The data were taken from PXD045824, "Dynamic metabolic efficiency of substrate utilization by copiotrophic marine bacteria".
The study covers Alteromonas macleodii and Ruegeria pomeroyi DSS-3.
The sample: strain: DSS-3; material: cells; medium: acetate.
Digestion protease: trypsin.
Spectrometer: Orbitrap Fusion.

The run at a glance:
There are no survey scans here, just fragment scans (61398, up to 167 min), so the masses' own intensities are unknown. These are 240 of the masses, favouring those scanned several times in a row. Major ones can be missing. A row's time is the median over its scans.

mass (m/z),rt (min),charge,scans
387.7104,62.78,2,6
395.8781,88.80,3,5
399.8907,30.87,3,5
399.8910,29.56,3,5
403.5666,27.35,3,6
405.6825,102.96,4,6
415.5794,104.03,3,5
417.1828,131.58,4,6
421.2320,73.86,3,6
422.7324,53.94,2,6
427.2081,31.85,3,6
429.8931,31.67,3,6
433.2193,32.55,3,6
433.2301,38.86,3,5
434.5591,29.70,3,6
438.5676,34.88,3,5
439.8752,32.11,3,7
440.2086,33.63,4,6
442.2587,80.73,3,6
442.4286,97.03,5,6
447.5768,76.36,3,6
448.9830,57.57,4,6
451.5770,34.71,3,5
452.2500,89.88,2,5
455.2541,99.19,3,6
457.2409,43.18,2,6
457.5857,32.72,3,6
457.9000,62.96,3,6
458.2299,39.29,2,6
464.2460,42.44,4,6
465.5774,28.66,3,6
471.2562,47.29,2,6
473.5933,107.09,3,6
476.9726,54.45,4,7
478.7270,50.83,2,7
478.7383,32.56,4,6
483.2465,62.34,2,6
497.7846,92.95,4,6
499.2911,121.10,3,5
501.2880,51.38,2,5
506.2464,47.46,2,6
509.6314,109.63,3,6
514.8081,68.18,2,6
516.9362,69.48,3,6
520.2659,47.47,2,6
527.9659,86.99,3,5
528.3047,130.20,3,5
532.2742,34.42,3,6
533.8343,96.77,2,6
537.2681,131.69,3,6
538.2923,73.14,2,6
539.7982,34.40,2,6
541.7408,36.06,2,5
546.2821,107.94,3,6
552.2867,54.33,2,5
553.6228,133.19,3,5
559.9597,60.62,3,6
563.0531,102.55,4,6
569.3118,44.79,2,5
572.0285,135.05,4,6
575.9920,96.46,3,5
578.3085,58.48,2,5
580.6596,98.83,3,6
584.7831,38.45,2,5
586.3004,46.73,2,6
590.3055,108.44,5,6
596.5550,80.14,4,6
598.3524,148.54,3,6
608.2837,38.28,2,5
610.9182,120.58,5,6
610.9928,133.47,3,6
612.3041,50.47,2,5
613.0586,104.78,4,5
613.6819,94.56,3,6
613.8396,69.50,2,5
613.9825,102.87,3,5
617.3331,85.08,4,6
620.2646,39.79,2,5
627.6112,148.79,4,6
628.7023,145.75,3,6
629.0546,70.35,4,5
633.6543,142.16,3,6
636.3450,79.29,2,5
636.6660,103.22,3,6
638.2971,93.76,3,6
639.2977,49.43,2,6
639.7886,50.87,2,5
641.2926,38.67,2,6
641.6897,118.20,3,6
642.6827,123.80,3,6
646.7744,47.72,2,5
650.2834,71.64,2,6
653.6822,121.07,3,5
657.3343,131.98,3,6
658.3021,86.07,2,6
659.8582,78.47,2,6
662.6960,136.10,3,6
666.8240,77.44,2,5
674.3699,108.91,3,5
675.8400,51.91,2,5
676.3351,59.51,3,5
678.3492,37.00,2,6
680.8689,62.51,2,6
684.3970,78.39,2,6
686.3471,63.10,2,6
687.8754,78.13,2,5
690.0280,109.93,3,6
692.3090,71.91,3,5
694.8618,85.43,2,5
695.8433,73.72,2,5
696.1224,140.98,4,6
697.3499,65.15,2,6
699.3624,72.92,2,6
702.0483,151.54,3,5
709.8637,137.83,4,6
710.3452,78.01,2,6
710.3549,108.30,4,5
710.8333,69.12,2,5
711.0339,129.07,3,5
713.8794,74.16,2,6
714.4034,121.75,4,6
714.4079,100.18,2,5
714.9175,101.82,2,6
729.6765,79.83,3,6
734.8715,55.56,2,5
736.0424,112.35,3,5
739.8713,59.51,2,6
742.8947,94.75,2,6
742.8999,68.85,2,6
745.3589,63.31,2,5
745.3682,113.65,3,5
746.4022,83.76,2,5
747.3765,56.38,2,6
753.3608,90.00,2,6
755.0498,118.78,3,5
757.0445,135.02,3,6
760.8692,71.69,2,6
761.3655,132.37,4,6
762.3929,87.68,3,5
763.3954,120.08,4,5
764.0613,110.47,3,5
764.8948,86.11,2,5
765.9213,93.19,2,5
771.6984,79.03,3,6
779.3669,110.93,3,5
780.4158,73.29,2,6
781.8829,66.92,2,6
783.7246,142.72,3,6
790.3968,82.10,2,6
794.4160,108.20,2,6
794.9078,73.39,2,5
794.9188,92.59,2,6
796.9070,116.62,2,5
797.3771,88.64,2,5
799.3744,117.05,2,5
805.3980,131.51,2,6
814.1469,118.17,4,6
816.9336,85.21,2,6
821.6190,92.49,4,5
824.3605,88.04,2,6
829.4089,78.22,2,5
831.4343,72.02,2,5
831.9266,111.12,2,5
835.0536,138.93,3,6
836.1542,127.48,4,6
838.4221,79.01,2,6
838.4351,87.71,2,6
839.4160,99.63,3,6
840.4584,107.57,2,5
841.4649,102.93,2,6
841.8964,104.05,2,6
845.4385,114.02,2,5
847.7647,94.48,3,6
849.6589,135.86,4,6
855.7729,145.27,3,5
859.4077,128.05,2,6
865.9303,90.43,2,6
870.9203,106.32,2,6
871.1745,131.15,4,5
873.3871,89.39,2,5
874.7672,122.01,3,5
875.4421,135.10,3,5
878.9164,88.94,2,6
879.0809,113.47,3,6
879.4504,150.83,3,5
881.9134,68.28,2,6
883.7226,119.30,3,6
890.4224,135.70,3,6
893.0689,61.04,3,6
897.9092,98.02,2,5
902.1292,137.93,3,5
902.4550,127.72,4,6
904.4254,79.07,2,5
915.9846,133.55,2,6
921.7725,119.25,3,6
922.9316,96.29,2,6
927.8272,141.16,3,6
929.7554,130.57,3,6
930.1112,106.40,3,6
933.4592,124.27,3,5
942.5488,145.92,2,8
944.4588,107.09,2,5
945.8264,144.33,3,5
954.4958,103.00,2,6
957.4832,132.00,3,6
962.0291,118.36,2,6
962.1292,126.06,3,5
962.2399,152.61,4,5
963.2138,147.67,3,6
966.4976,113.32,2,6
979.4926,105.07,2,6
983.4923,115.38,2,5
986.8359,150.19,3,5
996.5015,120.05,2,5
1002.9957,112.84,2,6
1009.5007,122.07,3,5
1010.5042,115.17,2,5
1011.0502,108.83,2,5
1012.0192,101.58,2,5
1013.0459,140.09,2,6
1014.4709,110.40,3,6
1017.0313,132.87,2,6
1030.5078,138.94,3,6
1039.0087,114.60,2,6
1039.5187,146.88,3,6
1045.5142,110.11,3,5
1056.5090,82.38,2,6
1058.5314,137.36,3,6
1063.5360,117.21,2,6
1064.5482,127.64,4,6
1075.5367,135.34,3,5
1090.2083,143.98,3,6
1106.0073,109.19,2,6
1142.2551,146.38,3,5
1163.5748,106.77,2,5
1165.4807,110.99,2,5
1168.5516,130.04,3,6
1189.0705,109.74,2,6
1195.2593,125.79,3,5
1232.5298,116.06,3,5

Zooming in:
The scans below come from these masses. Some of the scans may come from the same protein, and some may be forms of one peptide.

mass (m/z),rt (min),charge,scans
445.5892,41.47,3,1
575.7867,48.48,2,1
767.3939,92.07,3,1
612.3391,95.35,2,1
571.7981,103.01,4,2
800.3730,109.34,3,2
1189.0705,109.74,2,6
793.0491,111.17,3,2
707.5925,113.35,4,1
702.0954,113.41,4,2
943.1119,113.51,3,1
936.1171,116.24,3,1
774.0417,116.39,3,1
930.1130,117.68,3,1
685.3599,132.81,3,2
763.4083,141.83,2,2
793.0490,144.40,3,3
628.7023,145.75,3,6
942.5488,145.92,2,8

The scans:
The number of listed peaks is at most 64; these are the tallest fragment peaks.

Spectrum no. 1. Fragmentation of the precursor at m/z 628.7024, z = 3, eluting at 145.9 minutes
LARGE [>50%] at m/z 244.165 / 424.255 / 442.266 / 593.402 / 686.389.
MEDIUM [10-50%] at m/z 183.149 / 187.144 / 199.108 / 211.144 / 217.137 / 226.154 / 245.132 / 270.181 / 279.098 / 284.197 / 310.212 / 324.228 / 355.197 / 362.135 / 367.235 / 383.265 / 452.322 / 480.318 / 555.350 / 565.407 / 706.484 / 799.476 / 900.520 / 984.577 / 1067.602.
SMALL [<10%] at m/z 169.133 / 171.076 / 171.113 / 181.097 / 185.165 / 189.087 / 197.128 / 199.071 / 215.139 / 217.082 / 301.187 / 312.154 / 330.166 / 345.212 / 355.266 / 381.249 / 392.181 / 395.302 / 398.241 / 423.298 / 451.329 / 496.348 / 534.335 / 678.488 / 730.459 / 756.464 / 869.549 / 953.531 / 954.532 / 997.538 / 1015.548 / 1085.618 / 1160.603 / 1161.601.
Ion assignments: 244.17 y2 +PK, 345.21 y3 +T, 442.27 y4 +P, 555.35 y5 +I, 686.39 y6 +M, 799.48 y7 +I, 900.52 y8 +T, 1015.55 y9 +D, 211.14 b2 +LP, 324.23 b3 +I, 423.30 b4 +V, 480.32 b5 +G, 593.40 b6 +L, 706.48 b7 +I, 869.55 b8 +Y, 984.58 b9 +D, 1085.62 b10 +T, 226.15 y2-H2O, 424.26 y4-H2O, 997.54 y9-H2O, 1160.60 y10-H2O, 183.15 a2, 395.30 a4, 452.32 a5, 565.41 a6, 678.49 a7, 171.11 int. GL, 181.10 int. PT-H2O, 187.14 int. TI-CO, 189.09 int. DT-CO, 197.13 int. TI-H2O, 199.07 int. DT-H2O, 199.11 int. PT, 215.14 int. TI, 217.08 int. DT, 217.14 int. IM-CO, 245.13 int. IM, 270.18 int. IVG, 279.10 int. YD, 284.20 int. GLI, 310.21 int. PIV, 312.15 int. DTI-H2O, 330.17 int. DTI, 367.24 int. PIVG, 383.27 int. IVGL, 392.18 int. IYD, 1161.60 y10-H2O isotope
Match: LPIVGLIYDTIMIPTPK
Confidence: 98%

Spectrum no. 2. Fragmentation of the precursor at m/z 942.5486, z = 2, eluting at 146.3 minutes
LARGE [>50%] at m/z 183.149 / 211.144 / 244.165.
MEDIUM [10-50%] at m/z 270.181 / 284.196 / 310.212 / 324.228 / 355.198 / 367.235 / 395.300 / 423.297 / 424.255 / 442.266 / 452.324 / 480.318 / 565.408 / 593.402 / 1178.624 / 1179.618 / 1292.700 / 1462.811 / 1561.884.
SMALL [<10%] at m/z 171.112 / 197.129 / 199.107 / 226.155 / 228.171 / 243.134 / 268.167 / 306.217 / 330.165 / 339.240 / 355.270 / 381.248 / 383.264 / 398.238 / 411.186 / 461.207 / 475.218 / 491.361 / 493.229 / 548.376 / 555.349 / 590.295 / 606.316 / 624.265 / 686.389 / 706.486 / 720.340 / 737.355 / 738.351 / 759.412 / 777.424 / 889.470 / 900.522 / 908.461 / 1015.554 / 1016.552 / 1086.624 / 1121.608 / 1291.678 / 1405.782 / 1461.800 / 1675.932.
Same neutral mass as scan 1, in a different charge state and at about the same time. Recurring here: that scan's b6, b7, y2, y4, y5, y6, y8 and y9.
Ion assignments: 244.17 y2 +PK, 442.27 y4 +PT, 555.35 y5 +I, 686.39 y6 +M, 900.52 y8 +TI, 1015.55 y9 +D, 1461.80 y13, 211.14 b2 +LP, 324.23 b3 +I, 423.30 b4 +V, 480.32 b5 +G, 593.40 b6 +L, 706.49 b7 +I, 226.16 y2-H2O, 424.26 y4-H2O, 306.22 b3-H2O, 183.15 a2, 395.30 a4, 452.32 a5, 565.41 a6, 171.11 int. GL, 199.11 int. PT, 270.18 int. IVG, 284.20 int. GLI, 310.21 int. PIV, 330.17 int. DTI, 367.24 int. PIVG, 383.26 int. IVGL, 461.21 int. DTIM, 493.23 int. IYDT
Match: LPIVGLIYDTIMIPTPK
Confidence: 99%

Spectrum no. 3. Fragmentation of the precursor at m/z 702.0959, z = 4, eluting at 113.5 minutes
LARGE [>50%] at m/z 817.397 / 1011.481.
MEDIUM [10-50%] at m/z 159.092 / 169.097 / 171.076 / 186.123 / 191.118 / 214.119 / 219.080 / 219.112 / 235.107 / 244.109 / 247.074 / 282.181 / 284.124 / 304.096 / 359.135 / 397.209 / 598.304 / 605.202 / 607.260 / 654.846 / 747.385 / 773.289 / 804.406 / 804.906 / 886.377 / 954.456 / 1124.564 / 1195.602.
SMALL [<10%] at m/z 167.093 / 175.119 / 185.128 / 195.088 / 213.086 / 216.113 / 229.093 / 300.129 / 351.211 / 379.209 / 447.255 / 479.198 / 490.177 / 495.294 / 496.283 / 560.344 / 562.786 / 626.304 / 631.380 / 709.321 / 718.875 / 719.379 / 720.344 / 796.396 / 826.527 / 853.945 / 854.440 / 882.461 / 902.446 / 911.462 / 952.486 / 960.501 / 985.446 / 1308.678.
Ion assignments: 175.12 y1 +R, 479.20 y4 +SGC(cam), 607.26 y6 +GA, 720.34 y7 +I, 817.40 y8 +P, 954.46 y9 +H, 1011.48 y10 +G, 1124.56 y11 +I, 562.79 y11^2+, 1195.60 y12 +A, 598.30 y12^2+, 1308.68 y13 +I, 654.85 y13^2+, 718.88 y15^2+ +GA, 747.39 y16^2+ +G, 804.41 y17^2+ +N, 853.95 y18^2+ +V, 960.50 y20^2+ +VN, 247.07 b2 +DM, 304.10 b3 +G, 490.18 b4 +W, 605.20 b5 +D, 773.29 b7 +PA, 886.38 b8 +I, 985.45 b9 +V, 902.45 y19-NH3^2+, 219.08 a2, 167.09 int. GH-CO, 169.10 int. PA, 185.13 int. AI, 186.12 int. VN-CO, 195.09 int. GH, 213.09 int. DP, 214.12 int. VN, 216.11 int. GW-CO, 229.09 int. NGG, 244.11 int. GW, 282.18 int. PAI, 284.12 int. DPA, 300.13 int. NGGA, 359.14 int. GWD, 379.21 int. AIGH, 397.21 int. DPAI, 495.29 int. PAIVN, 159.09 Imm-W, 719.38 y15^2+ isotope, 804.91 y17^2+ isotope, 854.44 y18^2+ isotope
Match: DMGWDPAIVNVNGGAIAIGHPIGASGC(cam)R
Confidence: 99%

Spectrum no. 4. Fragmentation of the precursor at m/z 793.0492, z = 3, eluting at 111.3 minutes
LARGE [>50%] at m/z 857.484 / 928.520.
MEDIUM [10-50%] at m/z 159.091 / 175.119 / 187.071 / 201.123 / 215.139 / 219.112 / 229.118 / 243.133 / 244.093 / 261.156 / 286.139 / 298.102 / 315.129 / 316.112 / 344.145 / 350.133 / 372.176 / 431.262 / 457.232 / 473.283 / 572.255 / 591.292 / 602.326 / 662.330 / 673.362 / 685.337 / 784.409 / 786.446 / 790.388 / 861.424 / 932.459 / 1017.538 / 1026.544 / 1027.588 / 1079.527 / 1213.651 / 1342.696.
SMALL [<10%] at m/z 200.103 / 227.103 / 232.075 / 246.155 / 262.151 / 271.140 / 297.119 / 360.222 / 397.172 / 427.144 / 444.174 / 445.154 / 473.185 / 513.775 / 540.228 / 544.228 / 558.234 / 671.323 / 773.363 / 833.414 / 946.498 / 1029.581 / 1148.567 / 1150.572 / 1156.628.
Ion assignments: 261.16 y2 +NK, 360.22 y3 +V, 431.26 y4 +A, 591.29 y5 +C(cam), 662.33 y6 +A, 790.39 y7 +Q, 861.42 y8 +A, 932.46 y9 +A, 1079.53 y10 +F, 1150.57 y11 +A, 229.12 b2 +VE, 344.15 b3 +D, 457.23 b4 +L, 572.26 b5 +D, 685.34 b6 +L, 784.41 b7 +V, 773.36 y7-NH3, 201.12 a2, 271.14 int. AAQ, 297.12 int. EAN-H2O, 315.13 int. EAN, 444.17 int. EANE, 473.19 int. EDLD
Match: VEDLDLVEANEAFAAQAC(cam)AVNK
Confidence: 99%

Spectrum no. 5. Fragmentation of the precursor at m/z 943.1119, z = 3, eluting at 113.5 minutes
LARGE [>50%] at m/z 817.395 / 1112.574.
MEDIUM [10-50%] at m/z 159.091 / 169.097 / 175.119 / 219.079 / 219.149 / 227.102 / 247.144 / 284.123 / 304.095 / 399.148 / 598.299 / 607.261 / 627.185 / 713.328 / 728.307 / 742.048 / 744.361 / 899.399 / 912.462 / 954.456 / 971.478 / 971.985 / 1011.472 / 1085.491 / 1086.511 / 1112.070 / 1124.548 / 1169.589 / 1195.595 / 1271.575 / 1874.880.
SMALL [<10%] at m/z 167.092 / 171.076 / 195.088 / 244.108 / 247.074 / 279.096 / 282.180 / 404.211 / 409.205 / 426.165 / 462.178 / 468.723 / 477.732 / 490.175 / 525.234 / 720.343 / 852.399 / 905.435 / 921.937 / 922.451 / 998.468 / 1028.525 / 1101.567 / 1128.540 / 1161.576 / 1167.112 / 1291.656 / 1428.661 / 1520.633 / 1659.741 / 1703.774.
Ion assignments: none made
Match: no confident match

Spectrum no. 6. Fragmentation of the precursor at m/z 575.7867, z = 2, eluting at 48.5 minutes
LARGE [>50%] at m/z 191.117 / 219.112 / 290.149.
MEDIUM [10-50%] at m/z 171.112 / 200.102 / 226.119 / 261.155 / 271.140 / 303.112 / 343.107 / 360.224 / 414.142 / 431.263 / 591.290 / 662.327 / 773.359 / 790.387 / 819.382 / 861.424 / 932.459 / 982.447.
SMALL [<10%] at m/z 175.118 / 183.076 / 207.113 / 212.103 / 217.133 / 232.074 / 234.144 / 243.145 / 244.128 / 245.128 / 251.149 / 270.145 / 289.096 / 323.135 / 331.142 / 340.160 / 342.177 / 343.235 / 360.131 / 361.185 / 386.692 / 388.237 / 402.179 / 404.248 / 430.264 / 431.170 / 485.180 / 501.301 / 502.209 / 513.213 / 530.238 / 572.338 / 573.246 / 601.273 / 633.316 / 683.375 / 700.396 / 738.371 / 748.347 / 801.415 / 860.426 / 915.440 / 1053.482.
Relative to scan 4, this peptide measures about 1226.57 Da lighter. Shared peaks include that scan's y2, y3, y4, y5, y6, y7, y8 and y9.
Ion assignments: 261.16 y2 +NK, 360.22 y3 +V, 431.26 y4 +A, 591.29 y5 +C(cam), 662.33 y6 +A, 790.39 y7 +Q, 861.42 y8 +A, 932.46 y9 +A, 219.11 b2 +AF, 290.15 b3 +A, 361.19 b4 +A, 243.15 y2-H2O, 244.13 y2-NH3, 773.36 y7-NH3, 915.44 y9-NH3, 191.12 a2, 171.11 int. AV, 200.10 int. AQ, 232.07 int. AC(cam), 271.14 int. AAQ, 303.11 int. AC(cam)A, 331.14 int. C(cam)AV, 342.18 int. AAQA, 360.13 int. QAC(cam), 402.18 int. AC(cam)AV, 431.17 int. AQAC(cam)
Match: AFAAQAC(cam)AVNK
Confidence: 99%

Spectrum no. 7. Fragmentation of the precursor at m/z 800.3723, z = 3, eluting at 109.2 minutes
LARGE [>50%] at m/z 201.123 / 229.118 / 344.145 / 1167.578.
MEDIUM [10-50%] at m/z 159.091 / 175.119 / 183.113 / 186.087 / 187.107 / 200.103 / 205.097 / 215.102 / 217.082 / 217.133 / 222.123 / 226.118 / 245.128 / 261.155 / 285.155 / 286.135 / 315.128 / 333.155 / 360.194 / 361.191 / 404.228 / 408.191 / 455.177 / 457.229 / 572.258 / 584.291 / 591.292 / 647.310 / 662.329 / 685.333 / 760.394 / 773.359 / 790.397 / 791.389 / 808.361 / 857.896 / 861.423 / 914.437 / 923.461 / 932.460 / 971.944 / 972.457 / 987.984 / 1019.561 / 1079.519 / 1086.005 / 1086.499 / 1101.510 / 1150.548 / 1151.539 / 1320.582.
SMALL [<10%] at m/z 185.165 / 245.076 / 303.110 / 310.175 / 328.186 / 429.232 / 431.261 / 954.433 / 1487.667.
Against scan 4, the neutral mass is about 21.97 Da heavier. Recurring here: scan 4's b6, y2, y4, y5, y6, y8, y9 and y10.
Ion assignments: 261.16 y2 +NK, 431.26 y4 +AV, 591.29 y5 +C(cam), 662.33 y6 +A, 861.42 y8 +AQ, 932.46 y9 +A, 1079.52 y10 +F, 808.36 y15^2+, 857.90 y16^2+ +V, 914.44 y17^2+ +L, 971.94 y18^2+ +D, 1086.01 y20^2+ +DL, 229.12 b2 +VE, 344.15 b3 +D, 457.23 b4 +L, 572.26 b5 +D, 685.33 b6 +L, 1320.58 b12, 773.36 y7-NH3, 201.12 a2, 429.23 a4, 186.09 int. AN, 200.10 int. AQ, 217.08 int. ED-CO, 245.08 int. ED, 285.16 int. AVN, 303.11 int. AC(cam)A, 315.13 int. EAN, 328.19 int. DLV, 1086.50 y20^2+ isotope
Match: VEDLDLVEANEAFAAQAC(cam)AVNK and a sodium ion in place of a proton (+21.982 Da), position not fixed by the fragments
Confidence: 90%

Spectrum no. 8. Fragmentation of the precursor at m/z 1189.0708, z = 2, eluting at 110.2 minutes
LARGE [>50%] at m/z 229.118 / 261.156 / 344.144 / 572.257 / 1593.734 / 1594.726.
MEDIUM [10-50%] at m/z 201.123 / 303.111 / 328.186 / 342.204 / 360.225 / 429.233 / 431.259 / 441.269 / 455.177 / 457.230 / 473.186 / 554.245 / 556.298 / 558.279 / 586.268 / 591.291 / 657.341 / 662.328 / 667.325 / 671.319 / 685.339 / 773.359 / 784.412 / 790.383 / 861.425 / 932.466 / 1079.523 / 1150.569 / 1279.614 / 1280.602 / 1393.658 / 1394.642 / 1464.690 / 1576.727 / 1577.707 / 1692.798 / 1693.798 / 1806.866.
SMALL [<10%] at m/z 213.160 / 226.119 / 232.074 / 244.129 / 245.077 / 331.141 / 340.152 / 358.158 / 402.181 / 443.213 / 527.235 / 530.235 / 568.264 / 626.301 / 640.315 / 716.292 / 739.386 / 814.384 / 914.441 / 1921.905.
Same neutral mass as scan 4, in a different charge state. Shared peaks include scan 4's y4, y5, y6, y7, y8, y9, y10 and y11.
Ion assignments: 261.16 y2 +NK, 360.23 y3 +V, 431.26 y4 +A, 591.29 y5 +C(cam), 662.33 y6 +A, 790.38 y7 +Q, 861.43 y8 +A, 932.47 y9 +A, 1079.52 y10 +F, 1150.57 y11 +A, 1279.61 y12 +E, 640.32 y12^2+, 1393.66 y13 +N, 1464.69 y14 +A, 1593.73 y15 +E, 1692.80 y16 +V, 229.12 b2 +VE, 344.14 b3 +D, 457.23 b4 +L, 572.26 b5 +D, 685.34 b6 +L, 784.41 b7 +V, 244.13 y2-NH3, 773.36 y7-NH3, 1576.73 y15-NH3, 554.25 b5-H2O, 667.33 b6-H2O, 1280.60 b12-H2O, 201.12 a2, 429.23 a4, 657.34 a6, 213.16 int. LV, 232.07 int. AC(cam), 245.08 int. ED, 303.11 int. AC(cam)A, 328.19 int. DLV, 331.14 int. C(cam)AV, 340.15 int. EDL-H2O, 342.20 int. LDL, 358.16 int. EDL, 402.18 int. AC(cam)AV, 441.27 int. LDLV, 473.19 int. EDLD, 1594.73 y15 isotope, 1693.80 y16 isotope
Match: VEDLDLVEANEAFAAQAC(cam)AVNK
Confidence: 99%

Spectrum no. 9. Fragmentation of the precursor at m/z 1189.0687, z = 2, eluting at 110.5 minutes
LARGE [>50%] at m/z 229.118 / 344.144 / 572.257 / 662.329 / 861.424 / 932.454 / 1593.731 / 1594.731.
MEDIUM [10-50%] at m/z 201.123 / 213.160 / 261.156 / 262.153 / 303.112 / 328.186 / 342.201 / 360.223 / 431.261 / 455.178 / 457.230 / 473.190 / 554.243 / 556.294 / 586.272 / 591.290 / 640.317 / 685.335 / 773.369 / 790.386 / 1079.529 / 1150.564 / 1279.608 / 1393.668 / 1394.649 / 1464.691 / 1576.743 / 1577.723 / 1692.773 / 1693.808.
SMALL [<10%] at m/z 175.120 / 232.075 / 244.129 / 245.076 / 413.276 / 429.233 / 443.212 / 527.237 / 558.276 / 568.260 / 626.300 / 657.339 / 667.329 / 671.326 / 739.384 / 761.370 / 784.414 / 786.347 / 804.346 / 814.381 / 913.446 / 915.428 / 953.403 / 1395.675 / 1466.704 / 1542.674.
Same neutral mass as scan 4, in a different charge state. Recurring here: scan 4's y4, y5, y6, y7, y8, y9, y10 and y11.
Ion assignments: 261.16 y2 +NK, 360.22 y3 +V, 431.26 y4 +A, 591.29 y5 +C(cam), 662.33 y6 +A, 790.39 y7 +Q, 861.42 y8 +A, 932.45 y9 +A, 1079.53 y10 +F, 1150.56 y11 +A, 1279.61 y12 +E, 1393.67 y13 +N, 1464.69 y14 +A, 1593.73 y15 +E, 229.12 b2 +VE, 344.14 b3 +D, 457.23 b4 +L, 572.26 b5 +D, 685.34 b6 +L, 784.41 b7 +V, 913.45 b8 +E, 244.13 y2-NH3, 773.37 y7-NH3, 915.43 y9-NH3, 554.24 b5-H2O, 667.33 b6-H2O, 201.12 a2, 429.23 a4, 213.16 int. LV, 232.08 int. AC(cam), 245.08 int. ED, 303.11 int. AC(cam)A, 328.19 int. DLV, 342.20 int. LDL, 473.19 int. EDLD, 1594.73 y15 isotope
Match: VEDLDLVEANEAFAAQAC(cam)AVNK
Confidence: 99%

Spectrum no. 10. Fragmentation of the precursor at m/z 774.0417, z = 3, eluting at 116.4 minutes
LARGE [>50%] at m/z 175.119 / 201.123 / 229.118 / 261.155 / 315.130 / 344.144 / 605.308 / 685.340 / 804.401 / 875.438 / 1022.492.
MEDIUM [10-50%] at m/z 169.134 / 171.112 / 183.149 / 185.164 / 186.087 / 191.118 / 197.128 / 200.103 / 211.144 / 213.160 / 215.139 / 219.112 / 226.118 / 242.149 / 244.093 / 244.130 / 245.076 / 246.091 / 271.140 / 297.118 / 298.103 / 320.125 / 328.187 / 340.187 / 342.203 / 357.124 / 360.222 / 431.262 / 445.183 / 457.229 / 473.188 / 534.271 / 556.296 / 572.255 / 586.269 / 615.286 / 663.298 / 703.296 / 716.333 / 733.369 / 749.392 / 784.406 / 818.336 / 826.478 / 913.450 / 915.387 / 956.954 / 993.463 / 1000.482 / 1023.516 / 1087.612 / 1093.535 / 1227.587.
Against scan 9, the neutral mass is about 57.02 Da lighter. Recurring here: that scan's b4, b5, b6, b7, b8, y2, y3 and y4. Moved by the same mass: that scan's y5 to 534.27, y6 to 605.31, y7 to 733.37, y8 to 804.40, y9 to 875.44.
Ion assignments: 261.16 y2 +NK, 360.22 y3 +V, 431.26 y4 +A, 534.27 y5 +C, 605.31 y6 +A, 733.37 y7 +Q, 804.40 y8 +A, 875.44 y9 +A, 1093.54 y11 +AF, 229.12 b2 +VE, 344.14 b3 +D, 457.23 b4 +L, 572.26 b5 +D, 685.34 b6 +L, 784.41 b7 +V, 913.45 b8 +E, 244.13 y2-NH3, 716.33 y7-NH3, 201.12 a2, 171.11 int. AV, 185.16 int. LV-CO, 186.09 int. AN, 191.12 int. AF-CO, 200.10 int. AQ, 213.16 int. LV, 219.11 int. AF, 244.09 int. NE, 245.08 int. ED, 246.09 int. ACA, 271.14 int. AAQ, 297.12 int. EAN-H2O, 315.13 int. EAN, 328.19 int. DLV, 342.20 int. LDL, 473.19 int. EDLD
Match: VEDLDLVEANEAFAAQACAVNK
Confidence: 99%

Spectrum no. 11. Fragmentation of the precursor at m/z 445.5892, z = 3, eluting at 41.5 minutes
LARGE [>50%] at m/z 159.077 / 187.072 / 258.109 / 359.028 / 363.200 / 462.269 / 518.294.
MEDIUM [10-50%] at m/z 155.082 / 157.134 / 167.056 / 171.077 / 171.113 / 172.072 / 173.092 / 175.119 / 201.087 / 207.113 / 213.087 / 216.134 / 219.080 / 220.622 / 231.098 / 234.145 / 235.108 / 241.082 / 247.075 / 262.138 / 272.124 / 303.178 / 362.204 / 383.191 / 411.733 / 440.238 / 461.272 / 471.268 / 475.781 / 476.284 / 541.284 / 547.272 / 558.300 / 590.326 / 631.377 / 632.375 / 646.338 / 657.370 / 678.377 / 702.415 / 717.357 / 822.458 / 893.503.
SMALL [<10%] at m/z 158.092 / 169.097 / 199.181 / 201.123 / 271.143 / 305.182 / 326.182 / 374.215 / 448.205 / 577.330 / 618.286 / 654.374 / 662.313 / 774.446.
Ion assignments: 175.12 y1 +R, 303.18 y3 +GA, 440.24 y4 +H, 220.62 y4^2+, 541.28 y5 +T, 271.14 y5^2+, 654.37 y6 +L, 822.46 y8 +PA, 411.73 y8^2+, 475.78 y9^2+ +K, 201.09 b2 +AE, 272.12 b3 +A, 158.09 y1-NH3, 262.14 y5-H2O^2+, 173.09 a2
Match: AEALKPALTHGAR
Confidence: 99%

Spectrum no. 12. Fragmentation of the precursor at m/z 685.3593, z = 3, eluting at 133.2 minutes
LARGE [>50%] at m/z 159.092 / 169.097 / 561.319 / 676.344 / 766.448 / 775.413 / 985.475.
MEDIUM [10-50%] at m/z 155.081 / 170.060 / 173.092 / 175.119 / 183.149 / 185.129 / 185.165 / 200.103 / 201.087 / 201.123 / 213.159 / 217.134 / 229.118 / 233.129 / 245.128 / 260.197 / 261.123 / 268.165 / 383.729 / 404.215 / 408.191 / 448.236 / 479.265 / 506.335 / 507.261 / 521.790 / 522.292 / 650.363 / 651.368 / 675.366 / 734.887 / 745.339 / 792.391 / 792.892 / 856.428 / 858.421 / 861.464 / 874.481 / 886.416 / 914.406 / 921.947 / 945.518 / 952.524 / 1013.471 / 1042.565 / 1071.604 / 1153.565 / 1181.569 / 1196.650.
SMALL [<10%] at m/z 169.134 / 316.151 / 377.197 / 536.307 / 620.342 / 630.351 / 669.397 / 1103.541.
Ion assignments: 260.20 y2 +IK, 506.34 y4 +FV, 669.40 y5 +Y, 766.45 y6 +P, 383.73 y6^2+, 952.52 y7 +W, 1196.65 y9 +PF, 201.09 b2 +AE, 745.34 b7, 858.42 b8 +L, 173.09 a2, 408.19 int. PYF, 507.26 int. PYFV, 620.34 int. PYFVI, 159.09 Imm-W
Match: AEAEKDTLPFWPYFVIK
Confidence: 99%

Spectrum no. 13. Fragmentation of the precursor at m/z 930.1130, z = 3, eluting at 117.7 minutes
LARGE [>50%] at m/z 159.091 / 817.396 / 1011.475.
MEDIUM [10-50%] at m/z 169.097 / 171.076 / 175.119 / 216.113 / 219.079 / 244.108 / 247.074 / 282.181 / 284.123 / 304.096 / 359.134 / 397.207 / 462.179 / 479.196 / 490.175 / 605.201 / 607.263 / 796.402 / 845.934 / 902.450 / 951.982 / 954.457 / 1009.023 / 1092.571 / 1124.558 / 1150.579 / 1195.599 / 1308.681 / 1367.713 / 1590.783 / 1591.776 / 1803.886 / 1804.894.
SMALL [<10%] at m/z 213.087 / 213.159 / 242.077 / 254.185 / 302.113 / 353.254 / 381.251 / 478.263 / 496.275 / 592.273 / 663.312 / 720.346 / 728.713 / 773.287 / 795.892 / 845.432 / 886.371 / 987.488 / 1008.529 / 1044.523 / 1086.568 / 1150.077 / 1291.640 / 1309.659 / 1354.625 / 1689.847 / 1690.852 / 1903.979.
Against scan 3, the neutral mass is about 17.04 Da lighter. The peaks in common include scan 3's y6, y7, y8, y9, y10, y11, y12 and y13. Shifted by that mass, divided by the ion's charge: that scan's y17^2+ to 795.89, y18^2+ to 845.43, y20^2+ to 951.98.
Ion assignments: 175.12 y1 +R, 607.26 y6, 720.35 y7 +I, 817.40 y8 +P, 954.46 y9 +H, 1011.48 y10 +G, 1124.56 y11 +I, 1195.60 y12 +A, 1308.68 y13 +I, 1590.78 y17, 795.89 y17^2+, 1689.85 y18 +V, 845.43 y18^2+, 1803.89 y19 +N, 902.45 y19^2+, 951.98 y20^2+ +V, 1008.53 y21^2+ +I, 1092.57 y23^2+ +PA, 1150.08 y24^2+ +D, 247.07 b2 +DM, 304.10 b3 +G, 490.18 b4 +W, 605.20 b5 +D, 773.29 b7 +PA, 886.37 b8 +I, 462.18 y4-NH3, 219.08 a2, 169.10 int. PA, 213.09 int. DP, 213.16 int. IV, 216.11 int. GW-CO, 244.11 int. GW, 282.18 int. PAI, 284.12 int. DPA, 302.11 int. WD, 359.13 int. GWD, 381.25 int. PAIV, 397.21 int. DPAI, 159.09 Imm-W, 845.93 y18^2+ isotope, 1009.02 y21^2+ isotope, 1150.58 y24^2+ isotope, 1591.78 y17 isotope, 1690.85 y18 isotope, 1804.89 y19 isotope
Match: DMGWDPAIVNVN(-nh3)GGAIAIGHPIGASGC(cam)R
Confidence: 70%

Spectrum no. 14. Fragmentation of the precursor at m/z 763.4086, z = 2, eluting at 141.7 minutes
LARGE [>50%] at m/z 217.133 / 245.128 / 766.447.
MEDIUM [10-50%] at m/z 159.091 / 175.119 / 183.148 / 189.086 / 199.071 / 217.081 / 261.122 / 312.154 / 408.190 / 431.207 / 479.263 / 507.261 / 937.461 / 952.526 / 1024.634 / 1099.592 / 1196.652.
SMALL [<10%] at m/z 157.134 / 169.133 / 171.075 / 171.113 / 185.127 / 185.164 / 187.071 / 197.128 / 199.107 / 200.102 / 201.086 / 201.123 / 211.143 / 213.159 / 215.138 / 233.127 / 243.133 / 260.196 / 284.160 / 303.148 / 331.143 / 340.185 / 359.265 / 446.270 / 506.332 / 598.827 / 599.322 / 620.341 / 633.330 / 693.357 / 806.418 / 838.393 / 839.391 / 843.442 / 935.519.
Against scan 12, this peptide measures about 528.25 Da lighter. Shared peaks include scan 12's y2, y4, y6, y7 and y9. Moved by the same mass: that scan's b7 to 217.08 (b2 here).
Ion assignments: 260.20 y2 +IK, 359.27 y3 +V, 506.33 y4 +F, 766.45 y6 +PY, 952.53 y7 +W, 1099.59 y8 +F, 1196.65 y9 +P, 598.83 y9^2+, 217.08 b2 +DT, 199.07 b2-H2O, 312.15 b3-H2O, 189.09 a2, 183.15 int. LP-CO, 185.16 int. VI-CO, 197.13 int. TL-H2O, 211.14 int. LP, 213.16 int. VI, 215.14 int. TL, 217.13 int. PF-CO, 233.13 int. PY-CO, 245.13 int. PF, 261.12 int. PY, 408.19 int. PYF, 431.21 int. PFW, 507.26 int. PYFV, 620.34 int. PYFVI, 838.39 int. PFWPYF, 159.09 Imm-W, 839.39 int. PFWPYF isotope
Match: DTLPFWPYFVIK
Confidence: 99%

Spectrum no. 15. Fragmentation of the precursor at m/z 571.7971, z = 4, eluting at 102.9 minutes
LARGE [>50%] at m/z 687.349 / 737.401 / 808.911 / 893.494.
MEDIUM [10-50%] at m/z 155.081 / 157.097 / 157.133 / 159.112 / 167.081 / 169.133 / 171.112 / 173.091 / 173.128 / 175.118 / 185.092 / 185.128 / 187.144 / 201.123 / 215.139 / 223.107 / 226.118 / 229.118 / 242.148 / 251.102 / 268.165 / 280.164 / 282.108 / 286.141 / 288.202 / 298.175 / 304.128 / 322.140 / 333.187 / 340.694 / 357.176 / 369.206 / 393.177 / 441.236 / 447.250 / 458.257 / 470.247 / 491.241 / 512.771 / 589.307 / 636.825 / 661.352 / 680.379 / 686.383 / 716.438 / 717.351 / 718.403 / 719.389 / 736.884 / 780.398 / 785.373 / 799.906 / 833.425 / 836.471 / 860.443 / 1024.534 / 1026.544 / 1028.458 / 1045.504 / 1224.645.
Ion assignments: 175.12 y1 +R, 333.19 y3 +AS, 470.25 y4 +H, 680.38 y6 +PI, 340.69 y6^2+, 737.40 y7 +G, 369.21 y7^2+, 836.47 y8 +V, 893.49 y9 +G, 447.25 y9^2+, 1024.53 y10 +M, 512.77 y10^2+, 1224.65 y12 +SI, 661.35 y13^2+ +P, 441.24 y13^3+, 185.13 b2 +IA, 719.39 y7-H2O, 717.35 b8-H2O, 157.13 a2, 155.08 int. GP, 157.10 int. GV, 167.08 int. PS-H2O, 171.11 int. GL, 173.09 int. AT, 173.13 int. SI-CO, 185.09 int. PS, 201.12 int. SI, 223.11 int. SY-CO, 229.12 int. LD, 242.15 int. AGL, 251.10 int. SY, 268.17 int. GPI, 280.16 int. PSI-H2O, 286.14 int. GLD, 298.18 int. PSI, 304.13 int. ASY-H2O, 322.14 int. ASY, 357.18 int. AGLD, 393.18 int. ASYA
Match: IASYATAGLDPSIMGVGPIHASR
Confidence: 99%

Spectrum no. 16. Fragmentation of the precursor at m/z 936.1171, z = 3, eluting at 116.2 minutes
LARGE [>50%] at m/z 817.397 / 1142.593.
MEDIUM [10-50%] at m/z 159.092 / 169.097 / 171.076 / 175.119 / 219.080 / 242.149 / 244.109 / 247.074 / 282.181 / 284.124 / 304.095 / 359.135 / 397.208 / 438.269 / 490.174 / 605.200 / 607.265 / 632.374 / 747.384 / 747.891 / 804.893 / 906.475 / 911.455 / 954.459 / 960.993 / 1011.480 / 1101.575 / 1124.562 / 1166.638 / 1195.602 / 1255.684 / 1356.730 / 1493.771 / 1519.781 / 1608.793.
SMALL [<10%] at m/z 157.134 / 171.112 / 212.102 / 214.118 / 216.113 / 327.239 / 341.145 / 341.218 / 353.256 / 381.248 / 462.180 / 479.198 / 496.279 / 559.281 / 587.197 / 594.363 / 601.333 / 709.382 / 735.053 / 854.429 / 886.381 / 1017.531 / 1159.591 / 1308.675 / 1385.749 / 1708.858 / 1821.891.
Compared with scan 3, the neutral mass is about 0.97 Da heavier. Recurring here: that scan's y6, y8, y9, y10, y11, y12, y13 and y16^2+. Moved by the same mass, divided by the ion's charge: that scan's y17^2+ to 804.89, y18^2+ to 854.43, y20^2+ to 960.99.
Ion assignments: 175.12 y1 +R, 479.20 y4 +SGC(cam), 607.27 y6 +GA, 817.40 y8 +PI, 954.46 y9 +H, 1011.48 y10 +G, 1124.56 y11 +I, 1195.60 y12 +A, 1308.68 y13 +I, 1493.77 y16 +GGA, 747.38 y16^2+, 1608.79 y17 +N(deam), 804.89 y17^2+, 854.43 y18^2+ +V, 1821.89 y19 +N, 911.46 y19^2+, 960.99 y20^2+ +V, 1017.53 y21^2+ +I, 1101.58 y23^2+ +PA, 247.07 b2 +DM, 304.10 b3 +G, 490.17 b4 +W, 605.20 b5 +D, 886.38 b8 +PAI, 462.18 y4-NH3, 587.20 b5-H2O, 219.08 a2, 169.10 int. PA, 171.11 int. IG, 214.12 int. VN, 216.11 int. GW-CO, 242.15 int. GAI, 244.11 int. GW, 282.18 int. PAI, 284.12 int. DPA, 359.14 int. GWD, 381.25 int. PAIV, 397.21 int. DPAI, 594.36 int. PAIVNV, 159.09 Imm-W, 747.89 y16^2+ isotope
Match: DMGWDPAIVNVN(deam)GGAIAIGHPIGASGC(cam)R
Confidence: 99%

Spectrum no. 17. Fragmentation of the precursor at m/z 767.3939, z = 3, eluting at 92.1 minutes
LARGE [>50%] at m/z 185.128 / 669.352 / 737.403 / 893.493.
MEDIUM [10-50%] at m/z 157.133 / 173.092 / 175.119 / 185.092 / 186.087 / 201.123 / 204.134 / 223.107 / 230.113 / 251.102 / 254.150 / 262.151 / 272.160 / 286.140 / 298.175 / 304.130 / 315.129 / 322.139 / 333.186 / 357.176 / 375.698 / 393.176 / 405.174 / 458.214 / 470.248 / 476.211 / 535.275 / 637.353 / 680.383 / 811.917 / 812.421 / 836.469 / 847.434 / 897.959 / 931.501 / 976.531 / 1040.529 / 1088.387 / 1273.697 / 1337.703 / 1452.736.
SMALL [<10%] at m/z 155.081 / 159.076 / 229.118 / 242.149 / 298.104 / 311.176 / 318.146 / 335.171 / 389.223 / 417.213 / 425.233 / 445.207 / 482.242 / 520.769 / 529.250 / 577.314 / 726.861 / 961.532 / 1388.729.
Compared with scan 15, the neutral mass is about 16.00 Da heavier. The peaks in common include that scan's b2, y1, y3, y4, y6, y7, y8 and y9. Moved by the same mass, divided by the ion's charge: that scan's y10 to 1040.53, y10^2+ to 520.77, y13^2+ to 669.35.
Ion assignments: 175.12 y1 +R, 262.15 y2 +S, 333.19 y3 +A, 470.25 y4 +H, 680.38 y6 +PI, 737.40 y7 +G, 836.47 y8 +V, 893.49 y9 +G, 1040.53 y10 +M(ox), 520.77 y10^2+, 577.31 y11^2+ +I, 1337.70 y13 +PS, 669.35 y13^2+, 1452.74 y14 +D, 726.86 y14^2+, 811.92 y16^2+ +GL, 847.43 y17^2+ +A, 897.96 y18^2+ +T, 185.13 b2 +IA, 272.16 b3 +S, 976.53 y10-CH4SO, 1273.70 y13-CH4SO, 637.35 y13-CH4SO^2+, 1388.73 y14-CH4SO, 254.15 b3-H2O, 417.21 b4-H2O, 157.13 a2, 155.08 int. GP, 159.08 int. AS, 173.09 int. AT, 185.09 int. PS, 201.12 int. SI, 223.11 int. SY-CO, 229.12 int. LD, 230.11 int. TAG, 242.15 int. AGL, 251.10 int. SY, 286.14 int. GLD, 298.18 int. PSI, 304.13 int. M(ox)GV, 318.15 int. IM(ox)G, 322.14 int. ASY, 357.18 int. AGLD, 393.18 int. ASYA, 445.21 int. PSIM(ox), 812.42 y16^2+ isotope
Match: IASYATAGLDPSIM(ox)GVGPIHASR
Confidence: 99%

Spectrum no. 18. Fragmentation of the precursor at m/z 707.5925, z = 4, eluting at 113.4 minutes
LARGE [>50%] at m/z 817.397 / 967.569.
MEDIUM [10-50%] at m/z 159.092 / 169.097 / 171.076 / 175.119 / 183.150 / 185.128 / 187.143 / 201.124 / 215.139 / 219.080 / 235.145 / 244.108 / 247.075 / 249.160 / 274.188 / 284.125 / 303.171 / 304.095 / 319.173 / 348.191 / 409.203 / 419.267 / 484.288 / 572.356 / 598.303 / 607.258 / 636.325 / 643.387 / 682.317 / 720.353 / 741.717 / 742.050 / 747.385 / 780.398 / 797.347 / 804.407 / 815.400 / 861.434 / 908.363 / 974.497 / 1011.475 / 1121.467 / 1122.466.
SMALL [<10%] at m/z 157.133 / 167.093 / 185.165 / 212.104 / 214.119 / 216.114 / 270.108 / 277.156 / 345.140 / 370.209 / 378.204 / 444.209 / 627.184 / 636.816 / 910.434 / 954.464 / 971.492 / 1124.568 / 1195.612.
Against scan 3, this peptide measures about 21.99 Da heavier. Recurring here: scan 3's y8, y9, y10, y11, y12, y12^2+, y16^2+ and y17^2+. Moved by the same mass: that scan's b5 to 627.18, b8 to 908.36.
Ion assignments: 175.12 y1 +R, 607.26 y6, 720.35 y7 +I, 817.40 y8 +P, 409.20 y8^2+, 954.46 y9 +H, 1011.48 y10 +G, 1124.57 y11 +I, 1195.61 y12 +A, 598.30 y12^2+, 747.39 y16^2+, 804.41 y17^2+ +N, 247.08 b2 +DM, 304.10 b3 +G, 627.18 b5 +WD(na), 908.36 b8 +PAI, 1121.47 b10 +VN, 219.08 a2, 159.09 Imm-W, 1122.47 b10 isotope
Match: DMGWDPAIVNVNGGAIAIGHPIGASGC(cam)R + a sodium ion in place of a proton (+21.982 Da) (site open)
Confidence: 90%

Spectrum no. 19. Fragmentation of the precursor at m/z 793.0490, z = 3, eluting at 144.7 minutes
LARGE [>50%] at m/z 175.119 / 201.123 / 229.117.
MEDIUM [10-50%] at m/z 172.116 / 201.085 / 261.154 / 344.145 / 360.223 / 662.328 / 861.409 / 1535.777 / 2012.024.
Same precursor as scan 4, but 33 min later. Shared peaks include that scan's b2, b3, y2, y3, y6 and y8.
Ion assignments: 261.15 y2 +NK, 360.22 y3 +V, 662.33 y6 +AC(cam)A, 861.41 y8 +AQ, 229.12 b2 +VE, 344.15 b3 +D, 201.12 a2, 201.09 int. EA
Match: VEDLDLVEANEAFAAQAC(cam)AVNK
Confidence: 90%

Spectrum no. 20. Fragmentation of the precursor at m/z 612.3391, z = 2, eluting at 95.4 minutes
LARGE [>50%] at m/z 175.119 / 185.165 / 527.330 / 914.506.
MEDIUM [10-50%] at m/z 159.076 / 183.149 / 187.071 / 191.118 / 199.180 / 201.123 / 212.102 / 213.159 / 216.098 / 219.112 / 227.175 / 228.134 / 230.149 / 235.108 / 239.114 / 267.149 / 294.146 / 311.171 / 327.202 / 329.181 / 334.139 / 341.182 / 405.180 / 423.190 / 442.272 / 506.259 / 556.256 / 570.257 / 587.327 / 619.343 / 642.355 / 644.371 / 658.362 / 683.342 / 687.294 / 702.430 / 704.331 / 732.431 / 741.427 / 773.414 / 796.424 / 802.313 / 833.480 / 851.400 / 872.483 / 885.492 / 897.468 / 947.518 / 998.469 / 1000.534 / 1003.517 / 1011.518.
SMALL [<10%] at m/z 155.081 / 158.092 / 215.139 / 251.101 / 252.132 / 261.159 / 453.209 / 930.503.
Ion assignments: 294.15 y2 +M(ox)K, 423.19 y3 +E, 570.26 y4 +F, 683.34 y5 +L, 796.42 y6 +L, 897.47 y7 +T, 1011.52 y8 +N, 506.26 y8^2+, 213.16 b2 +VL, 327.20 b3 +N, 230.15 y2-CH4SO, 405.18 y3-H2O, 619.34 y5-CH4SO, 732.43 y6-CH4SO, 833.48 y7-CH4SO, 947.52 y8-CH4SO, 185.17 a2, 311.17 int. LNT-H2O, 329.18 int. LNT
Match: VLNTLLFEM(ox)K
Confidence: 99%
Probable co-eluting peptide: FADFVDPAIAR (2+, m/z 611.31): 175.12 y1, 219.11 b2, 334.14 b3, 527.33 y5, 642.36 y6, 741.43 y7, 1003.52 y9

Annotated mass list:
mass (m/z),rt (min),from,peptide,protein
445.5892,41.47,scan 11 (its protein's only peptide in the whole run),AEALKPALTHGAR,cscK (rests on one peptide)
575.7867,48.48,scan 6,AFAAQAC(cam)AVNK,phbA
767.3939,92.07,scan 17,IASYATAGLDPSIM(ox)GVGPIHASR,phbA
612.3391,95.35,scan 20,VLNTLLFEM(ox)K,phbA
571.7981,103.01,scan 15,IASYATAGLDPSIMGVGPIHASR,phbA
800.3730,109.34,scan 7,VEDLDLVEANEAFAAQAC(cam)AVNK with a sodium ion in place of a proton (+21.982 Da); the site is not settled,phbA
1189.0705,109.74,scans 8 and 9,VEDLDLVEANEAFAAQAC(cam)AVNK,phbA
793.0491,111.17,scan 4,VEDLDLVEANEAFAAQAC(cam)AVNK,phbA
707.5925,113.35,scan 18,DMGWDPAIVNVNGGAIAIGHPIGASGC(cam)R with a sodium ion in place of a proton (+21.982 Da); the site is not settled,phbA
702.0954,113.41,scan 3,DMGWDPAIVNVNGGAIAIGHPIGASGC(cam)R,phbA
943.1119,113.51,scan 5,unknown,-
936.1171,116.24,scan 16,DMGWDPAIVNVN(deam)GGAIAIGHPIGASGC(cam)R,phbA
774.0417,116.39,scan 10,VEDLDLVEANEAFAAQACAVNK,phbA
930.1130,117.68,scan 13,DMGWDPAIVNVN(-nh3)GGAIAIGHPIGASGC(cam)R (uncertain),"phbA, if the peptide is right"
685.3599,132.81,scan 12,AEAEKDTLPFWPYFVIK,petB
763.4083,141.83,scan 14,DTLPFWPYFVIK,petB
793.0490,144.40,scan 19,VEDLDLVEANEAFAAQAC(cam)AVNK,phbA
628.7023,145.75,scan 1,LPIVGLIYDTIMIPTPK,petB
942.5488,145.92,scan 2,LPIVGLIYDTIMIPTPK,petB

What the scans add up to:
- Scans 1, 2, 12 and 14: 3 peptides of Cytochrome b (petB, Q5LX55). These scans cover residues 23-39 and 235-251 of its 442 residues.
- Scans 3, 4, 6, 7, 8, 9, 10, 15, 16, 17, 18, 19 and 20: 5 peptides of Acetyl-CoA acetyltransferase (phbA, Q5LXA8). These scans cover residues 274-296 and 306-365 of its 391 residues. Scan 13 may belong here too.